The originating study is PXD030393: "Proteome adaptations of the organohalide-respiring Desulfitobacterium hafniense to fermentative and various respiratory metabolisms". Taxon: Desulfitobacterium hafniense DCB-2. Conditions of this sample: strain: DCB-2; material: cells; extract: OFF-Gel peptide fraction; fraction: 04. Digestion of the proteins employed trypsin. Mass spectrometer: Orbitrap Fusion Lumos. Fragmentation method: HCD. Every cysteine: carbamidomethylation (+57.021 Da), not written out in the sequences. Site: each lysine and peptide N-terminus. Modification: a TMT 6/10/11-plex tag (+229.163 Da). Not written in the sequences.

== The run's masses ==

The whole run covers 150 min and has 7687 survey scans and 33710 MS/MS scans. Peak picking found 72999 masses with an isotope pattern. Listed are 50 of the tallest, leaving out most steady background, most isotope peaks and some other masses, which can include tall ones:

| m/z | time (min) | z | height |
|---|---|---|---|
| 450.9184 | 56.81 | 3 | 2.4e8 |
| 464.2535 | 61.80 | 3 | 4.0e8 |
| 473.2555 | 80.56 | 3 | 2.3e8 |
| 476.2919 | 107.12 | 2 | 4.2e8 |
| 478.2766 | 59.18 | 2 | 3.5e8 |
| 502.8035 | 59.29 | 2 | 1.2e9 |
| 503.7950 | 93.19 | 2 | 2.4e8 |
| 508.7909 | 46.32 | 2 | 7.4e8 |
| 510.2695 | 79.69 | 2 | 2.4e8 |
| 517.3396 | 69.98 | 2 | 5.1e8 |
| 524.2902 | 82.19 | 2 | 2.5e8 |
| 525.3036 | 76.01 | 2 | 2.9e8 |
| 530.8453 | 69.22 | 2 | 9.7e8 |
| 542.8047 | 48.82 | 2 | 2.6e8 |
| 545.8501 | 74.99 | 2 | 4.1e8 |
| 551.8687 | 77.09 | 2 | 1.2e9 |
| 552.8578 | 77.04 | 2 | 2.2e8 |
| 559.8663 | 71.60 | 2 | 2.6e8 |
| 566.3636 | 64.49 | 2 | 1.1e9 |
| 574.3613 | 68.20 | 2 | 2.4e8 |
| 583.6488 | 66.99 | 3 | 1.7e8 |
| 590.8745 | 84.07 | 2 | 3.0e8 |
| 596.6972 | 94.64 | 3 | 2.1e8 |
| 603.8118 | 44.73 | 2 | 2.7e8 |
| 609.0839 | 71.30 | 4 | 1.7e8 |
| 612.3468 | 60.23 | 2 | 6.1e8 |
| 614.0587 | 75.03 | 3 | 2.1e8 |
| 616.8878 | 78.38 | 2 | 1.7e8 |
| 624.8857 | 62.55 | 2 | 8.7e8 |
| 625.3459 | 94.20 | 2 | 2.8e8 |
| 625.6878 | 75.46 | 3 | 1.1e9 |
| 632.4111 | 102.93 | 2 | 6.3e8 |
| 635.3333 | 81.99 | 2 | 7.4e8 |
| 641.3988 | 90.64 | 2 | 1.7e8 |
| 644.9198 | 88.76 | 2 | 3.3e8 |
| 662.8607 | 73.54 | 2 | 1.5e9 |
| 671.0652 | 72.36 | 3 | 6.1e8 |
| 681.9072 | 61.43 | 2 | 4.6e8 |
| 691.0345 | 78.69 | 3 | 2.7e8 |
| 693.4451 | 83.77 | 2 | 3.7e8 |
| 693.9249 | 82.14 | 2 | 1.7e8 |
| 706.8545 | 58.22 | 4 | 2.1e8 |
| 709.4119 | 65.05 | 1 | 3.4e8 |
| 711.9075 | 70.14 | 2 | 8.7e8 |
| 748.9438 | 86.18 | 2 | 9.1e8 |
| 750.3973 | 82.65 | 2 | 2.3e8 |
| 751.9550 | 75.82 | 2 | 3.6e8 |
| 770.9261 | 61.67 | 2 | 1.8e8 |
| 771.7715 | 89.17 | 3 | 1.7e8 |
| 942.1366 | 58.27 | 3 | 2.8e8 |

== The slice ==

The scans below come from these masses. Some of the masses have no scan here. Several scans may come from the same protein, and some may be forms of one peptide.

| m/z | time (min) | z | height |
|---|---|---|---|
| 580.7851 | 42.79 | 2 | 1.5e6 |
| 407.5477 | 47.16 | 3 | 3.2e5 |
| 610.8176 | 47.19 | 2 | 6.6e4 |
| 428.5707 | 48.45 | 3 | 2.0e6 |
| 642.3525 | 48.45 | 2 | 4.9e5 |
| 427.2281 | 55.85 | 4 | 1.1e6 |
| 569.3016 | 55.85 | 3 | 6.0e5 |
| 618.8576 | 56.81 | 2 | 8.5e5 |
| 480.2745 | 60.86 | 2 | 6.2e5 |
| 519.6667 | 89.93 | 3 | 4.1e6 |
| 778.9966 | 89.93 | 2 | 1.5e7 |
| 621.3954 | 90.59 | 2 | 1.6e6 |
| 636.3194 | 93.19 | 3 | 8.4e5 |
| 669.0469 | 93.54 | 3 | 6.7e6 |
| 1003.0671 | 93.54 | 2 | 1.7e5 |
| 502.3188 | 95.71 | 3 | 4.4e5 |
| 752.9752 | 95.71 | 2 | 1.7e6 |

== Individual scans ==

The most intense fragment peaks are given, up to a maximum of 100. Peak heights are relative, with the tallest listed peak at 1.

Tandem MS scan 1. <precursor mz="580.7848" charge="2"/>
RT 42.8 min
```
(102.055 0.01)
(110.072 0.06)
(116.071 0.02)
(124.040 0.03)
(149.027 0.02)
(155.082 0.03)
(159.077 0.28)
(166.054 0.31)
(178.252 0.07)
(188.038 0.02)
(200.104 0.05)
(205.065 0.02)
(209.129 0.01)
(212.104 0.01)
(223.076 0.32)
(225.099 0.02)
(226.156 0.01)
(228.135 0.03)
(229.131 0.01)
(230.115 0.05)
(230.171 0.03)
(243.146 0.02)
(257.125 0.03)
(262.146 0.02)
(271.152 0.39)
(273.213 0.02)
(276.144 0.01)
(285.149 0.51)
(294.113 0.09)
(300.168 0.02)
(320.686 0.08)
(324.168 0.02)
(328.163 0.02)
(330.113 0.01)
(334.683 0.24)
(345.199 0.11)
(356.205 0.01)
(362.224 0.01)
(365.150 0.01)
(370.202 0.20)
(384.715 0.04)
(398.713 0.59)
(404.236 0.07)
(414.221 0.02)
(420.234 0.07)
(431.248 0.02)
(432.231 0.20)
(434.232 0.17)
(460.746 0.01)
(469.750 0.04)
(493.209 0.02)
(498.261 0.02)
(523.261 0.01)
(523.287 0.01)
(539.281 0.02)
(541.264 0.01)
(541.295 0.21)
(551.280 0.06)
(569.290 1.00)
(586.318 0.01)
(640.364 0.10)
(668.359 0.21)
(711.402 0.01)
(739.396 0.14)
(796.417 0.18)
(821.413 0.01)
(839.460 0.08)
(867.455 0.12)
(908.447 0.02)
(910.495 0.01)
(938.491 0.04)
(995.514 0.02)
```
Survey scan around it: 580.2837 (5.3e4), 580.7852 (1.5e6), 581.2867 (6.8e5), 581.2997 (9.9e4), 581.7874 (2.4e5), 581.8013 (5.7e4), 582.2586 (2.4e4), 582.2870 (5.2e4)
Interpreted peaks: 166.05 is y1 +M(ox), 223.08 is y2 +G, 294.11 is y3 +A, 365.15 is y4 +A, 493.21 is y6 +AG, 345.20 is b1 +D, 432.23 is b2 +S, 569.29 is b3 +H, 668.36 is b4 +V, 739.40 is b5 +A, 370.20 is b5++, 796.42 is b6 +G, 398.71 is b6++, 867.46 is b7 +A, 434.23 is b7++, 938.49 is b8 +A, 469.75 is b8++, 995.51 is b9 +G, 498.26 is b9++, 102.06 is y1-CH4SO, 159.08 is y2-CH4SO, 205.07 is y2-H2O, 230.12 is y3-CH4SO, 414.22 is b2-H2O, 551.28 is b3-H2O, 460.75 is b8-H2O++, 404.24 is a2, 541.30 is a3, 640.36 is a4, 711.40 is a5, 839.46 is a7, 910.50 is a8, 200.10 is internal AGA, 225.10 is internal SH, 228.14 is internal VAG, 257.13 is internal GAAG, 324.17 is internal SHV, 110.07 is immonium H, 230.17 is whole tag
Shortlist: {"DSHVAGAAGM(ox)": "confident"}

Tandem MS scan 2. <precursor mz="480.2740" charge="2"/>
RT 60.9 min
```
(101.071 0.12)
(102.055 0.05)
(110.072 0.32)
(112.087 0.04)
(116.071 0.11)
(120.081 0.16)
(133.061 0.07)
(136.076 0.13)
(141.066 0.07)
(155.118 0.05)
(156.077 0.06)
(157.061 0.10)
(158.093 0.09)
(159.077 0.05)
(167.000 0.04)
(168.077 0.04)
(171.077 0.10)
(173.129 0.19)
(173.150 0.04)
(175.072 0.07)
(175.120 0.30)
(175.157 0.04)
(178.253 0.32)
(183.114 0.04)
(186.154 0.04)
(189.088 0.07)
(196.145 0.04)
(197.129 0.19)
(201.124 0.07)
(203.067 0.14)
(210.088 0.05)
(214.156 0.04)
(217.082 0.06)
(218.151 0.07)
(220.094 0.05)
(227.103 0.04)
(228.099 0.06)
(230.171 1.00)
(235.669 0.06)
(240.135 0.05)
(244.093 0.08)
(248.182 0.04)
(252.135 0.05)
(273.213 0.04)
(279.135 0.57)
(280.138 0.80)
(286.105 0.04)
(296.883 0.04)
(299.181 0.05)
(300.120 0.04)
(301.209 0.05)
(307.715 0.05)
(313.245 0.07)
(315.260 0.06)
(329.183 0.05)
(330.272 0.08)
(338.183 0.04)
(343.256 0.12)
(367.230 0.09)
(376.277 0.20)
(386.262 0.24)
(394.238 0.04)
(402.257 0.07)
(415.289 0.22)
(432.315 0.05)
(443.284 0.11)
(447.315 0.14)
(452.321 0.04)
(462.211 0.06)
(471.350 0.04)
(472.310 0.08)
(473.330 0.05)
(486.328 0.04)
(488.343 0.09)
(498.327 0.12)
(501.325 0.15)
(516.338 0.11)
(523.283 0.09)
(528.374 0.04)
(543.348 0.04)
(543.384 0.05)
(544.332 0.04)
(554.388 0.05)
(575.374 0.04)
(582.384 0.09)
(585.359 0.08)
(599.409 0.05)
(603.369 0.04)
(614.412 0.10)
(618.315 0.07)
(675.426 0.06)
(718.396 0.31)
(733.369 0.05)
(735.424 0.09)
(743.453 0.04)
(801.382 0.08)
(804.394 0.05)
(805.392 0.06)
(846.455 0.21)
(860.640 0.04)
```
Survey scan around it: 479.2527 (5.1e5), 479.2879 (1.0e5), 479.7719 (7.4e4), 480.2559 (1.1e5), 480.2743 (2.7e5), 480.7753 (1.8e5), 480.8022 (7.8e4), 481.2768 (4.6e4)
Interpreted peaks: no assignments
Shortlist: unknown

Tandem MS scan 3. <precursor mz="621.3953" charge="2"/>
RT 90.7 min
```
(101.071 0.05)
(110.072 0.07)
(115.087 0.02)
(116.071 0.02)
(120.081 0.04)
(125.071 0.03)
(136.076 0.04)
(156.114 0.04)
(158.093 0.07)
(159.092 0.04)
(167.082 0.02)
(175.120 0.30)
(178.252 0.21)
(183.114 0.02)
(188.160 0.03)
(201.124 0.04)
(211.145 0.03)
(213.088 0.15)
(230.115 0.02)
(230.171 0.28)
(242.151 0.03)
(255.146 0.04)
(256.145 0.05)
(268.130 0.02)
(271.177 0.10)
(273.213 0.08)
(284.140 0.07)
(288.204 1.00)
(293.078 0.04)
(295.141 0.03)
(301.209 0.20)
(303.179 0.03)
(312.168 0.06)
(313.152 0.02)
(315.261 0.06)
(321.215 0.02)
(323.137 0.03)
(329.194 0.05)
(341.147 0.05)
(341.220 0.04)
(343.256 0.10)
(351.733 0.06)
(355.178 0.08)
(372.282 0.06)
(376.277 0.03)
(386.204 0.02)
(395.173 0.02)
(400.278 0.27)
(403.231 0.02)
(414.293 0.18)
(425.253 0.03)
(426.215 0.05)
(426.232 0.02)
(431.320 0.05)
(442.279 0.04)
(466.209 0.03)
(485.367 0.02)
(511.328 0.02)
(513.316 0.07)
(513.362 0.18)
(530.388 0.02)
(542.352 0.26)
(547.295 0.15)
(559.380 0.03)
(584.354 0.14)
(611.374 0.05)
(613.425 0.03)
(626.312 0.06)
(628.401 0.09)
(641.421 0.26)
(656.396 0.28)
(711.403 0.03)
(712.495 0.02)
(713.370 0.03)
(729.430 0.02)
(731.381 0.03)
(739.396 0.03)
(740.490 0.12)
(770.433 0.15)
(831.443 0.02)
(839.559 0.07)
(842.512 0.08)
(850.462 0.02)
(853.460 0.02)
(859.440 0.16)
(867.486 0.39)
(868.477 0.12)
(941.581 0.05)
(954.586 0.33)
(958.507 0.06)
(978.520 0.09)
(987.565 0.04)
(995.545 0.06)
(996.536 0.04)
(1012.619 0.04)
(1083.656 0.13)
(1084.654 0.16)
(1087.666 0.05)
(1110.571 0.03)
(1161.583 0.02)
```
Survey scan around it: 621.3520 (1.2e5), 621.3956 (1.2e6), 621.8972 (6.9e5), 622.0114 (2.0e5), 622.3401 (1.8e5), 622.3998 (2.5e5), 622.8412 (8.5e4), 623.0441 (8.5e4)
Interpreted peaks: 175.12 is y1 +R, 288.20 is y2 +I, 403.23 is y3 +D, 729.43 is y6 +QVV, 842.51 is y7 +I, 941.58 is y8 +V, 301.21 is b1 +A, 400.28 is b2 +V, 513.36 is b3 +I, 641.42 is b4 +Q, 740.49 is b5 +V, 839.56 is b6 +V, 954.59 is b7 +D, 158.09 is y1-NH3, 271.18 is y2-NH3, 386.20 is y3-NH3, 273.21 is a1, 372.28 is a2, 485.37 is a3, 613.43 is a4, 712.50 is a5, 341.22 is internal VIQ, 101.07 is immonium Q, 230.17 is whole tag
Shortlist: {"AVIQVVDIR": "confident"}

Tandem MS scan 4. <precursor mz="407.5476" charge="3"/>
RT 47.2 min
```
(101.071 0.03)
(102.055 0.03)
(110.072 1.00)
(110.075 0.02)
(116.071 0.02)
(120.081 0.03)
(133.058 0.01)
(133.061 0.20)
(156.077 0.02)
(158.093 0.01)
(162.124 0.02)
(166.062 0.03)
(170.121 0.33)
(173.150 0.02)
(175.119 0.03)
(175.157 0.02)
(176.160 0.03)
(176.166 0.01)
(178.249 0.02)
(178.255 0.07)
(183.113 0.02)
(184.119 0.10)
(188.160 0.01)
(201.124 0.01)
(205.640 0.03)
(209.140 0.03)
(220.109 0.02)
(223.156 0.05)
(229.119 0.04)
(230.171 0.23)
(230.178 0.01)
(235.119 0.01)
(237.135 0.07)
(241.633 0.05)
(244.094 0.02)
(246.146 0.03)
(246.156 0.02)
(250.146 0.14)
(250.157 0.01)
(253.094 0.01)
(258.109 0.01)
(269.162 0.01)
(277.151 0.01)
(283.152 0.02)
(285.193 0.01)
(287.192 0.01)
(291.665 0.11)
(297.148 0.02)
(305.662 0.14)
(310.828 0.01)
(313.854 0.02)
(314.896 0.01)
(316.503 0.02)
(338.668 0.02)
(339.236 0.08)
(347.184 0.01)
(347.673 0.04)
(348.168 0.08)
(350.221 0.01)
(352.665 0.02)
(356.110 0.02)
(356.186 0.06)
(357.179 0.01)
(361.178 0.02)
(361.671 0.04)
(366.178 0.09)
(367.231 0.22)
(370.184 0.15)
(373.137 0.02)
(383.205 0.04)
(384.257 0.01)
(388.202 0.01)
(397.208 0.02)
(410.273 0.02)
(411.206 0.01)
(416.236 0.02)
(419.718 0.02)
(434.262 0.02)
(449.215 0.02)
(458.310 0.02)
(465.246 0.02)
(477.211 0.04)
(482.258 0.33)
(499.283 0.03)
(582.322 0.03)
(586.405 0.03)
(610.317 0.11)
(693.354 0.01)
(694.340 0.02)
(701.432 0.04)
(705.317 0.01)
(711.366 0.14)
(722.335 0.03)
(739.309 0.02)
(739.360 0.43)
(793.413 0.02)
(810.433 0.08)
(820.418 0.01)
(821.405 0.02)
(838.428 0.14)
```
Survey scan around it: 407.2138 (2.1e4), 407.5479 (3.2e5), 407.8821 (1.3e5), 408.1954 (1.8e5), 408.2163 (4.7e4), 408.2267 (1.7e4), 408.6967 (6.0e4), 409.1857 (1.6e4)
Interpreted peaks: 133.06 is y1 +N, 246.15 is y2 +L, 383.21 is y3 +H, 367.23 is b1 +H, 184.12 is b1++, 482.26 is b2 +D, 241.63 is b2++, 610.32 is b3 +Q, 305.66 is b3++, 739.36 is b4 +E, 370.18 is b4++, 838.43 is b5 +V, 419.72 is b5++, 229.12 is y2-NH3, 366.18 is y3-NH3, 465.25 is y4-NH3, 297.15 is b3-NH3++, 722.34 is b4-NH3, 361.18 is b4-H2O++, 361.67 is b4-NH3++, 820.42 is b5-H2O, 821.41 is b5-NH3, 411.21 is b5-NH3++, 339.24 is a1, 582.32 is a3, 711.37 is a4, 810.43 is a5, 209.14 is internal VH-CO, 237.14 is internal VH, 244.09 is internal DQ, 258.11 is internal QE, 350.22 is internal VHL, 357.18 is internal QEV, 373.14 is internal DQE, 101.07 is immonium Q, 102.06 is immonium E, 110.07 is immonium H, 230.17 is whole tag
Shortlist: {"HDQEVHLN": "confident"}

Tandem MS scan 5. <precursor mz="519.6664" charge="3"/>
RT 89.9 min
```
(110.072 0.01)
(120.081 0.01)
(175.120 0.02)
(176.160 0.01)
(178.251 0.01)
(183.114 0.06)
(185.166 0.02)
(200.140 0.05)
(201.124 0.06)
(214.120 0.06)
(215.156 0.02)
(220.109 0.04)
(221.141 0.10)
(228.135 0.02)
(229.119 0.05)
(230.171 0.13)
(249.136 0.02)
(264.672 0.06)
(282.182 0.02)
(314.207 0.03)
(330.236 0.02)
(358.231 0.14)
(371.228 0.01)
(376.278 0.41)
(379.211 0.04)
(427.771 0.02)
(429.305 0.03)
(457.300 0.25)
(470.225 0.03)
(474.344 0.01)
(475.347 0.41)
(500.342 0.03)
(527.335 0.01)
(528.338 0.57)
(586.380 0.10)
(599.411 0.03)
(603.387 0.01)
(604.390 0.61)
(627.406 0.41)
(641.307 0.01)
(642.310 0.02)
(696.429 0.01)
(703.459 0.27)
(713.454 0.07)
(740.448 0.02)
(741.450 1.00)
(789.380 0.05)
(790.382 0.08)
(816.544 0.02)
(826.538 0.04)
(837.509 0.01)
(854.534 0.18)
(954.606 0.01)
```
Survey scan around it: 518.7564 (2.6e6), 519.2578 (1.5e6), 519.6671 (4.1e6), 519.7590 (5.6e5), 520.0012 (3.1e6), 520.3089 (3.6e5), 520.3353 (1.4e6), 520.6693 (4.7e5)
Interpreted peaks: 376.28 is y1 +K, 475.35 is y2 +V, 604.39 is y3 +E, 703.46 is y4 +V, 816.54 is y5 +I, 358.23 is b1 +Q, 457.30 is b2 +V, 528.34 is b3 +A, 627.41 is b4 +V, 741.45 is b5 +N, 854.53 is b6 +I, 586.38 is y3-H2O, 837.51 is b6-NH3, 330.24 is a1, 429.31 is a2, 500.34 is a3, 599.41 is a4, 713.45 is a5, 826.54 is a6, 200.14 is internal NI-CO, 201.12 is internal VE-CO, 214.12 is internal VN, 228.14 is internal NI, 229.12 is internal VE, 230.17 is whole tag
Shortlist: {"QVAVNIVEVK": "confident"}

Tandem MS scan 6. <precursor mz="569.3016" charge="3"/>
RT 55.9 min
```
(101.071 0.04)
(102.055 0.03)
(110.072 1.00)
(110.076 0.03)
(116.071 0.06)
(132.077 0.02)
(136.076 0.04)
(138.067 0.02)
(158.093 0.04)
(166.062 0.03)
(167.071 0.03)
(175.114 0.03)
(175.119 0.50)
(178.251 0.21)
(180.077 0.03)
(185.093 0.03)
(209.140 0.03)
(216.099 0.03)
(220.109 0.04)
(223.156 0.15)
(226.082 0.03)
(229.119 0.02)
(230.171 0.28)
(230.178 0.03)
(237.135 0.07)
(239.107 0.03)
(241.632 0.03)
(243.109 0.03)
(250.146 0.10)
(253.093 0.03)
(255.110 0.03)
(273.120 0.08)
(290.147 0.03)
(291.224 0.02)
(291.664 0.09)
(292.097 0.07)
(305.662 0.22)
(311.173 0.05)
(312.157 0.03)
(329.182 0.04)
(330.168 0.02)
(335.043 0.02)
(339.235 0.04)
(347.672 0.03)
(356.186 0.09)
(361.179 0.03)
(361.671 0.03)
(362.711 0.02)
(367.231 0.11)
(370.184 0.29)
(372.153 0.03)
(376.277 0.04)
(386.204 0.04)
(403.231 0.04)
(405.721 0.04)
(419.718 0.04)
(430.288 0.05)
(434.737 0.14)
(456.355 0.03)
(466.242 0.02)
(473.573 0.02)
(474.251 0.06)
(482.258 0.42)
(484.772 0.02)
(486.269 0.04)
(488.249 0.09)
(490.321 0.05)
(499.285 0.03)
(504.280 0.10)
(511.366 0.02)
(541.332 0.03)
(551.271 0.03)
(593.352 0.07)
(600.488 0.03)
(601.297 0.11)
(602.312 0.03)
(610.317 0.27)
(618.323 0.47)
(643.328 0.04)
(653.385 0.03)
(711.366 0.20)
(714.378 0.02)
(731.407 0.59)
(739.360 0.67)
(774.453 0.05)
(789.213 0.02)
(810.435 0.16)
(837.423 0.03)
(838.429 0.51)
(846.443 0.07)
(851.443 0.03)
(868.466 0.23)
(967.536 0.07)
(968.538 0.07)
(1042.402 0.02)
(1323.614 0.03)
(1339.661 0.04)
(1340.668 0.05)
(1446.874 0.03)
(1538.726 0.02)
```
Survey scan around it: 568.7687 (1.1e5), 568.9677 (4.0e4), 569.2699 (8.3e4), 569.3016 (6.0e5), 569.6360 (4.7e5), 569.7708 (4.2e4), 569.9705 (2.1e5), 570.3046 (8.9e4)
Against scan 4, this peptide measures about 485.26 Da heavier. The peaks in common include scan 4's b2, b2++, b3, b3++, b4, b4++, b5 and b5++. Moved by the same mass: that scan's y1 to 618.32 (y5 here), y2 to 731.41 (y6 here), y3 to 868.47 (y7 here).
Interpreted peaks: 175.12 is y1 +R, 290.15 is y2 +D, 403.23 is y3 +L, 504.28 is y4 +T, 618.32 is y5 +N, 731.41 is y6 +L, 868.47 is y7 +H, 434.74 is y7++, 967.54 is y8 +V, 1339.66 is y11 +DQE, 367.23 is b1 +H, 482.26 is b2 +D, 241.63 is b2++, 610.32 is b3 +Q, 305.66 is b3++, 739.36 is b4 +E, 370.18 is b4++, 838.43 is b5 +V, 419.72 is b5++, 488.25 is b6++ +H, 158.09 is y1-NH3, 273.12 is y2-NH3, 386.20 is y3-NH3, 486.27 is y4-H2O, 601.30 is y5-NH3, 714.38 is y6-NH3, 851.44 is y7-NH3, 361.18 is b4-H2O++, 361.67 is b4-NH3++, 643.33 is b9-H2O++, 339.24 is a1, 711.37 is a4, 810.44 is a5, 209.14 is internal VH-CO, 216.10 is internal NT, 229.12 is internal EV, 237.14 is internal VH, 311.17 is internal LNT-H2O, 312.16 is internal TLD-H2O, 329.18 is internal LNT, 330.17 is internal TLD, 466.24 is internal HLNT, 101.07 is immonium Q, 102.06 is immonium E, 110.07 is immonium H, 230.17 is whole tag, 968.54 is y8 M+1, 1340.67 is y11 M+1
Shortlist: {"HDQEVHLNTLDR": "confident"}

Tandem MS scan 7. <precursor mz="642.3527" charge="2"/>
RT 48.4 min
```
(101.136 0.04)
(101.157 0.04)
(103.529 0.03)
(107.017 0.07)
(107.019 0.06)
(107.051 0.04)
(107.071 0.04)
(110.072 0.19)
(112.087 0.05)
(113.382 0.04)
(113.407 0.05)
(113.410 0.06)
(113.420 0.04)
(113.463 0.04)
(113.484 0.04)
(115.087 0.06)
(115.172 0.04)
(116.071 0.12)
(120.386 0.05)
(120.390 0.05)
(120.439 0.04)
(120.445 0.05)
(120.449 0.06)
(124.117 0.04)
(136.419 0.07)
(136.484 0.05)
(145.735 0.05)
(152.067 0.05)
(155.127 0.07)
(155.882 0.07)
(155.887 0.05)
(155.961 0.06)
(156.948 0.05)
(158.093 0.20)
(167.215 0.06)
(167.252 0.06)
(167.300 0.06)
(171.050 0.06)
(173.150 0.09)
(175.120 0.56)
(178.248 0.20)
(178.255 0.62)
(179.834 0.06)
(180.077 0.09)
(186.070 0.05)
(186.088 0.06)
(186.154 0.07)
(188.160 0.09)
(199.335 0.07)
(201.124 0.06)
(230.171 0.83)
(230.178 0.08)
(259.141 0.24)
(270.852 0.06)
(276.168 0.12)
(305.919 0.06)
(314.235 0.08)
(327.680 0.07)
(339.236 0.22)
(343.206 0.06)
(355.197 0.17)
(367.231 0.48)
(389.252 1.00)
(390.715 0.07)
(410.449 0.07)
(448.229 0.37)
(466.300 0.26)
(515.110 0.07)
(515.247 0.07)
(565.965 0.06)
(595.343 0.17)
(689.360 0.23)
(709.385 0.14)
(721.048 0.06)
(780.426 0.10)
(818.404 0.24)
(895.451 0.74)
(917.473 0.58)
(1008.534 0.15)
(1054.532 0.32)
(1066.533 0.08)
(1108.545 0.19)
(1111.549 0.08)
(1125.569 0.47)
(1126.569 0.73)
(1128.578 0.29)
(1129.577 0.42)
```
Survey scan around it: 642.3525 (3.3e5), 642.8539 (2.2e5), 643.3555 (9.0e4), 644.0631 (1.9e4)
Interpreted peaks: 175.12 is y1 +R, 276.17 is y2 +T, 389.25 is y3 +L, 689.36 is y6 +NAD, 818.40 is y7 +E, 917.47 is y8 +V, 367.23 is b1 +H, 466.30 is b2 +V, 595.34 is b3 +E, 709.39 is b4 +N, 355.20 is b4++, 780.43 is b5 +A, 390.72 is b5++, 895.45 is b6 +D, 448.23 is b6++, 1008.53 is b7 +L, 158.09 is y1-NH3, 259.14 is y2-NH3, 339.24 is a1, 186.09 is internal NA, 110.07 is immonium H, 112.09 is immonium R-NH3, 230.17 is whole tag
Shortlist: {"HVENADLTR": "confident"}

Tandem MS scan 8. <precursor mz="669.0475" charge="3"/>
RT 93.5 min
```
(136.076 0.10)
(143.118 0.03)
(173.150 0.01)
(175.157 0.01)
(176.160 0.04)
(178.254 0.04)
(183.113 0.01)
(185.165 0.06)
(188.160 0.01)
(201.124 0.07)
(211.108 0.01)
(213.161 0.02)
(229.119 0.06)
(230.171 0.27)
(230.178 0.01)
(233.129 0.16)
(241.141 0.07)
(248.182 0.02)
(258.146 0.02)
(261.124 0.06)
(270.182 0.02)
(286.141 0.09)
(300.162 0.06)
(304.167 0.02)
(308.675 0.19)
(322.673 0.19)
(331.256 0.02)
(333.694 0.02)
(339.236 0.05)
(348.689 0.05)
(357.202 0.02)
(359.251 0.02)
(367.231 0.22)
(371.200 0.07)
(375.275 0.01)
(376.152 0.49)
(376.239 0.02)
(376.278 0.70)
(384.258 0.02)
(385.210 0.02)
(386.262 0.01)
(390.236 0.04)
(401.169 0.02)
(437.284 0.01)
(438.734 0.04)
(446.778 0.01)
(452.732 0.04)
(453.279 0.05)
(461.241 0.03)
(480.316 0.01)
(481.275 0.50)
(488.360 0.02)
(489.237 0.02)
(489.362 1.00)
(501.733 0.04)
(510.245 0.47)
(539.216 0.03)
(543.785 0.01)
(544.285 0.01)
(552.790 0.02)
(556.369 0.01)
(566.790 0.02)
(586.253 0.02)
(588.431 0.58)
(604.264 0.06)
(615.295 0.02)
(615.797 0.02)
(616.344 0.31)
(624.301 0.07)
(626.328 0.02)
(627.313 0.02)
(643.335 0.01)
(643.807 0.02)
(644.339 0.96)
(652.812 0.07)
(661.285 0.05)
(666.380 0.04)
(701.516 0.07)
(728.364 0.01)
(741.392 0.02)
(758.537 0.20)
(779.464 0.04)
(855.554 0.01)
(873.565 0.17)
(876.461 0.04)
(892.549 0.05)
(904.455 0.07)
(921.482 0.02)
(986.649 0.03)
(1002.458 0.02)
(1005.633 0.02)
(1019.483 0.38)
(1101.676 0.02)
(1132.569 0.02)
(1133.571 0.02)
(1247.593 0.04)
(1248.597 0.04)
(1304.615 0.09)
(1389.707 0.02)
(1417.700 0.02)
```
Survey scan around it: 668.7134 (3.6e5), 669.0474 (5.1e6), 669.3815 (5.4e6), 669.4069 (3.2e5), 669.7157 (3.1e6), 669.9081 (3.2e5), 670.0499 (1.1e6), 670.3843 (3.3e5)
Interpreted peaks: 376.28 is y1 +K, 489.36 is y2 +I, 588.43 is y3 +V, 701.52 is y4 +L, 758.54 is y5 +G, 873.57 is y6 +D, 437.28 is y6++, 986.65 is y7 +I, 1101.68 is y8 +D, 367.23 is b1 +H, 481.28 is b2 +N, 241.14 is b2++, 644.34 is b3 +Y, 322.67 is b3++, 741.39 is b4 +P, 371.20 is b4++, 904.46 is b5 +Y, 452.73 is b5++, 1019.48 is b6 +D, 510.25 is b6++, 1132.57 is b7 +I, 566.79 is b7++, 1247.59 is b8 +D, 624.30 is b8++, 1304.62 is b9 +G, 652.81 is b9++, 1417.70 is b10 +L, 359.25 is y1-NH3, 855.55 is y6-H2O, 626.33 is b3-H2O, 627.31 is b3-NH3, 1002.46 is b6-NH3, 501.73 is b6-NH3++, 615.30 is b8-H2O++, 643.81 is b9-H2O++, 339.24 is a1, 453.28 is a2, 616.34 is a3, 876.46 is a5, 1389.71 is a10, 185.17 is internal LV-CO, 201.12 is internal DI-CO, 213.16 is internal LV, 229.12 is internal DI, 233.13 is internal YP-CO, 261.12 is internal YP, 270.18 is internal GLV, 286.14 is internal IDG, 376.15 is internal PYD, 385.21 is internal DGLV, 401.17 is internal DIDG, 489.24 is internal PYDI, 539.22 is internal YPYD, 604.26 is internal PYDID, 661.29 is internal PYDIDG, 136.08 is immonium Y, 230.17 is whole tag, 615.80 is b8-H2O++ M+1, 1133.57 is b7 M+1, 1248.60 is b8 M+1
Shortlist: {"HNYPYDIDGLVIK": "confident"}

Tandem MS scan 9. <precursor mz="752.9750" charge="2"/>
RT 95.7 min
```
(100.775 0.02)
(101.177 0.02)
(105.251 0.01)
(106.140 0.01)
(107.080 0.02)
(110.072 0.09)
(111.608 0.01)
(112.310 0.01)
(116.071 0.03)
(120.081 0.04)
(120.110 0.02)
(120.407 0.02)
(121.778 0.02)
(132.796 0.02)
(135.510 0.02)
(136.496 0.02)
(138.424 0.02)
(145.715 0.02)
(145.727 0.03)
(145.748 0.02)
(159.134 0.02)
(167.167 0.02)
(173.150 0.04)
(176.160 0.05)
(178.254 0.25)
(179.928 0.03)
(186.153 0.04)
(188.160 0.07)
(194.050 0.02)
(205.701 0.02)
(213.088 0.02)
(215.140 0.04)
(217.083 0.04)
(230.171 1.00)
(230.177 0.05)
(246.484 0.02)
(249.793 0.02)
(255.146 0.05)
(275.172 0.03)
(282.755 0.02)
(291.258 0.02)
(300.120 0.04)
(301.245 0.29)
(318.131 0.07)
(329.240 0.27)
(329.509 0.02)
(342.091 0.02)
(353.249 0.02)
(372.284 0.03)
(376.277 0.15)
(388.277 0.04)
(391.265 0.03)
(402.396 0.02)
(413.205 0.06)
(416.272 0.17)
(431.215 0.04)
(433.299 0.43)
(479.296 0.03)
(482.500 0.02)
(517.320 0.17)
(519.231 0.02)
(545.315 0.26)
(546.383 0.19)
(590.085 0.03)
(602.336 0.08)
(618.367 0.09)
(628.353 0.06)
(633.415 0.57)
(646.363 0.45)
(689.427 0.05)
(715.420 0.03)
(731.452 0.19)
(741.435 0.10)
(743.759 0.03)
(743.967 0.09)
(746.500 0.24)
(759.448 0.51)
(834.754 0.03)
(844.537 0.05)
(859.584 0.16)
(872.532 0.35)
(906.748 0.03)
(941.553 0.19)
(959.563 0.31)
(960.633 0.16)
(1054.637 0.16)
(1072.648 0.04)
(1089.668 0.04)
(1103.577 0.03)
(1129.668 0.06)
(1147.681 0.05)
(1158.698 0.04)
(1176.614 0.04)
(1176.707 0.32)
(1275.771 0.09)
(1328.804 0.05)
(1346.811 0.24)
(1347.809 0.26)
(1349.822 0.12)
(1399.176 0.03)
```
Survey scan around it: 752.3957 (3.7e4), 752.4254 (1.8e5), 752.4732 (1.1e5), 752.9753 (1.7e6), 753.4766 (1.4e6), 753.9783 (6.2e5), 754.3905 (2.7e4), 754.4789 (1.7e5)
Interpreted peaks: 376.28 is y1 +K, 433.30 is y2 +G, 546.38 is y3 +I, 633.42 is y4 +S, 746.50 is y5 +I, 859.58 is y6 +L, 960.63 is y7 +T, 1089.67 is y8 +E, 1176.71 is y9 +S, 329.24 is b1 +V, 416.27 is b2 +S, 545.32 is b3 +E, 646.36 is b4 +T, 759.45 is b5 +L, 872.53 is b6 +I, 959.56 is b7 +S, 1072.65 is b8 +I, 1129.67 is b9 +G, 1158.70 is y9-H2O, 628.35 is b4-H2O, 741.44 is b5-H2O, 941.55 is b7-H2O, 1054.64 is b8-H2O, 301.25 is a1, 388.28 is a2, 517.32 is a3, 618.37 is a4, 731.45 is a5, 844.54 is a6, 743.97 is p-H2O++, 215.14 is internal TL, 217.08 is internal SE, 300.12 is internal SET-H2O, 318.13 is internal SET, 431.22 is internal SETL, 230.17 is whole tag
Shortlist: {"VSETLISIGK": "confident"}

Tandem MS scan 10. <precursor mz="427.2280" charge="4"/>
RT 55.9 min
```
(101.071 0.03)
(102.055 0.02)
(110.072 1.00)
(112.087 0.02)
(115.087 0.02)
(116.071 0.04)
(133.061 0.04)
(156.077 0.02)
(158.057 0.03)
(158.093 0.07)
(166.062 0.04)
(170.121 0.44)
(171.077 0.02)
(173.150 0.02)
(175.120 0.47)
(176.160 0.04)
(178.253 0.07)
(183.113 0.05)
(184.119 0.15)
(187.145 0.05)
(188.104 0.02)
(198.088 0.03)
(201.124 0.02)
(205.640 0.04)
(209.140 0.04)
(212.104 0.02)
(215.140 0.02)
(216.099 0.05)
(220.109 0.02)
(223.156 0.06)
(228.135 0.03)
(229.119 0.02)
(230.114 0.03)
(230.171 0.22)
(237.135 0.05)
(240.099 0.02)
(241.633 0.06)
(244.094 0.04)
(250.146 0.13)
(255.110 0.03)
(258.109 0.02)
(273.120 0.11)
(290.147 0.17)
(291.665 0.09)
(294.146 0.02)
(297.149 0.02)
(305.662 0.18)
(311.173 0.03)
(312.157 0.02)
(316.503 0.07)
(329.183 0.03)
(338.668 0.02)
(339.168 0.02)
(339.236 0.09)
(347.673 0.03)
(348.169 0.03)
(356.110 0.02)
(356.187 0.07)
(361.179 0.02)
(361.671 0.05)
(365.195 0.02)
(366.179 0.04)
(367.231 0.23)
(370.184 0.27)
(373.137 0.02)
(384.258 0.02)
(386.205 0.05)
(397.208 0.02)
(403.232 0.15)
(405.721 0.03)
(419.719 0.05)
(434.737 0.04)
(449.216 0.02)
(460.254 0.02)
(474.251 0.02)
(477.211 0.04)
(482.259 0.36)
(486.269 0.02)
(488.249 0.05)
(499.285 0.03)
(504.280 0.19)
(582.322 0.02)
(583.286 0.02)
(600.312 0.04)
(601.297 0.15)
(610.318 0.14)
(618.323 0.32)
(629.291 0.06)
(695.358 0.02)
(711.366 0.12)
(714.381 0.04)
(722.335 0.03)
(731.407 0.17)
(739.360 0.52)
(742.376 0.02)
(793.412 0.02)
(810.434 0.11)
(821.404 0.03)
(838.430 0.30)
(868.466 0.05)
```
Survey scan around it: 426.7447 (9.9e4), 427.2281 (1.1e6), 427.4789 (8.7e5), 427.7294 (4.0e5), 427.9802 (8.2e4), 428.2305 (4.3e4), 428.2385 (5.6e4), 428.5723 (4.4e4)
The same neutral mass as scan 6, at another charge and at about the same time. The peaks in common include scan 6's y1, y2, y3, y4, y5, y6, y7 and y7++.
Interpreted peaks: 175.12 is y1 +R, 290.15 is y2 +D, 403.23 is y3 +L, 504.28 is y4 +T, 618.32 is y5 +N, 731.41 is y6 +L, 868.47 is y7 +H, 434.74 is y7++, 367.23 is b1 +H, 184.12 is b1++, 482.26 is b2 +D, 241.63 is b2++, 610.32 is b3 +Q, 305.66 is b3++, 739.36 is b4 +E, 370.18 is b4++, 838.43 is b5 +V, 419.72 is b5++, 488.25 is b6++ +H, 158.09 is y1-NH3, 273.12 is y2-NH3, 386.21 is y3-NH3, 486.27 is y4-H2O, 600.31 is y5-H2O, 601.30 is y5-NH3, 714.38 is y6-NH3, 297.15 is b3-NH3++, 722.34 is b4-NH3, 361.18 is b4-H2O++, 361.67 is b4-NH3++, 821.40 is b5-NH3, 339.24 is a1, 582.32 is a3, 711.37 is a4, 810.43 is a5, 187.15 is internal TL-CO, 188.10 is internal NT-CO, 198.09 is internal NT-H2O, 201.12 is internal EV-CO, 209.14 is internal VH-CO, 215.14 is internal TL, 216.10 is internal NT, 228.14 is internal LN, 229.12 is internal EV, 230.11 is internal QE-CO, 237.14 is internal VH, 240.10 is internal QE-H2O, 244.09 is internal DQ, 258.11 is internal QE, 311.17 is internal LNT-H2O, 329.18 is internal LNT, 348.17 is internal EVH-H2O, 365.20 is internal HLN, 366.18 is internal EVH, 373.14 is internal DQE, 101.07 is immonium Q, 102.06 is immonium E, 110.07 is immonium H, 112.09 is immonium R-NH3, 230.17 is whole tag
Shortlist: {"HDQEVHLNTLDR": "confident"}

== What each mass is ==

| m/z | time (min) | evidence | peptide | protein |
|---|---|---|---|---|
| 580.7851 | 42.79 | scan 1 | DSHVAGAAGM(ox) | hslO |
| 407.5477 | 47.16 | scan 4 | HDQEVHLN | histidine kinase (B8FYN9) |
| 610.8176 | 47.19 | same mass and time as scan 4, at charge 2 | HDQEVHLN | histidine kinase (B8FYN9) |
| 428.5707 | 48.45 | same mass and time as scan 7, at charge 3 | HVENADLTR | ABC transporter related (B8G096) |
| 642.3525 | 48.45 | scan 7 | HVENADLTR | ABC transporter related (B8G096) |
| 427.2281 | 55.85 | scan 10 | HDQEVHLNTLDR | histidine kinase (B8FYN9) |
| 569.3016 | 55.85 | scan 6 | HDQEVHLNTLDR | histidine kinase (B8FYN9) |
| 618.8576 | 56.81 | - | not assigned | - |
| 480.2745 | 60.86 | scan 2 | not assigned | - |
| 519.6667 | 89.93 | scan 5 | QVAVNIVEVK | rpsC |
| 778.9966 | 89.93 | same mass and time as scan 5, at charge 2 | QVAVNIVEVK | rpsC |
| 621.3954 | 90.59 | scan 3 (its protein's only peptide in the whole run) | AVIQVVDIR | engB (rests on one peptide) |
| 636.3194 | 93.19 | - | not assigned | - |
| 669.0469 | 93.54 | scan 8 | HNYPYDIDGLVIK | ligA |
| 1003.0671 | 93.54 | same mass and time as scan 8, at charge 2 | HNYPYDIDGLVIK | ligA |
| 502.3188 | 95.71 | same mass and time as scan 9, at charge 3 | VSETLISIGK | hslO |
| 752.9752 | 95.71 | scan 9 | VSETLISIGK | hslO |

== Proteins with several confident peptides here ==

- Scans 1 and 9: 2 peptides of 33 kDa chaperonin (hslO, B8FS68). These scans cover residues 170-179 and 247-256 of its 294 residues.
- Scans 4, 6 and 10: 2 peptides of histidine kinase (Dhaf_2939, B8FYN9). These scans cover residues 319-330 of its 739 residues.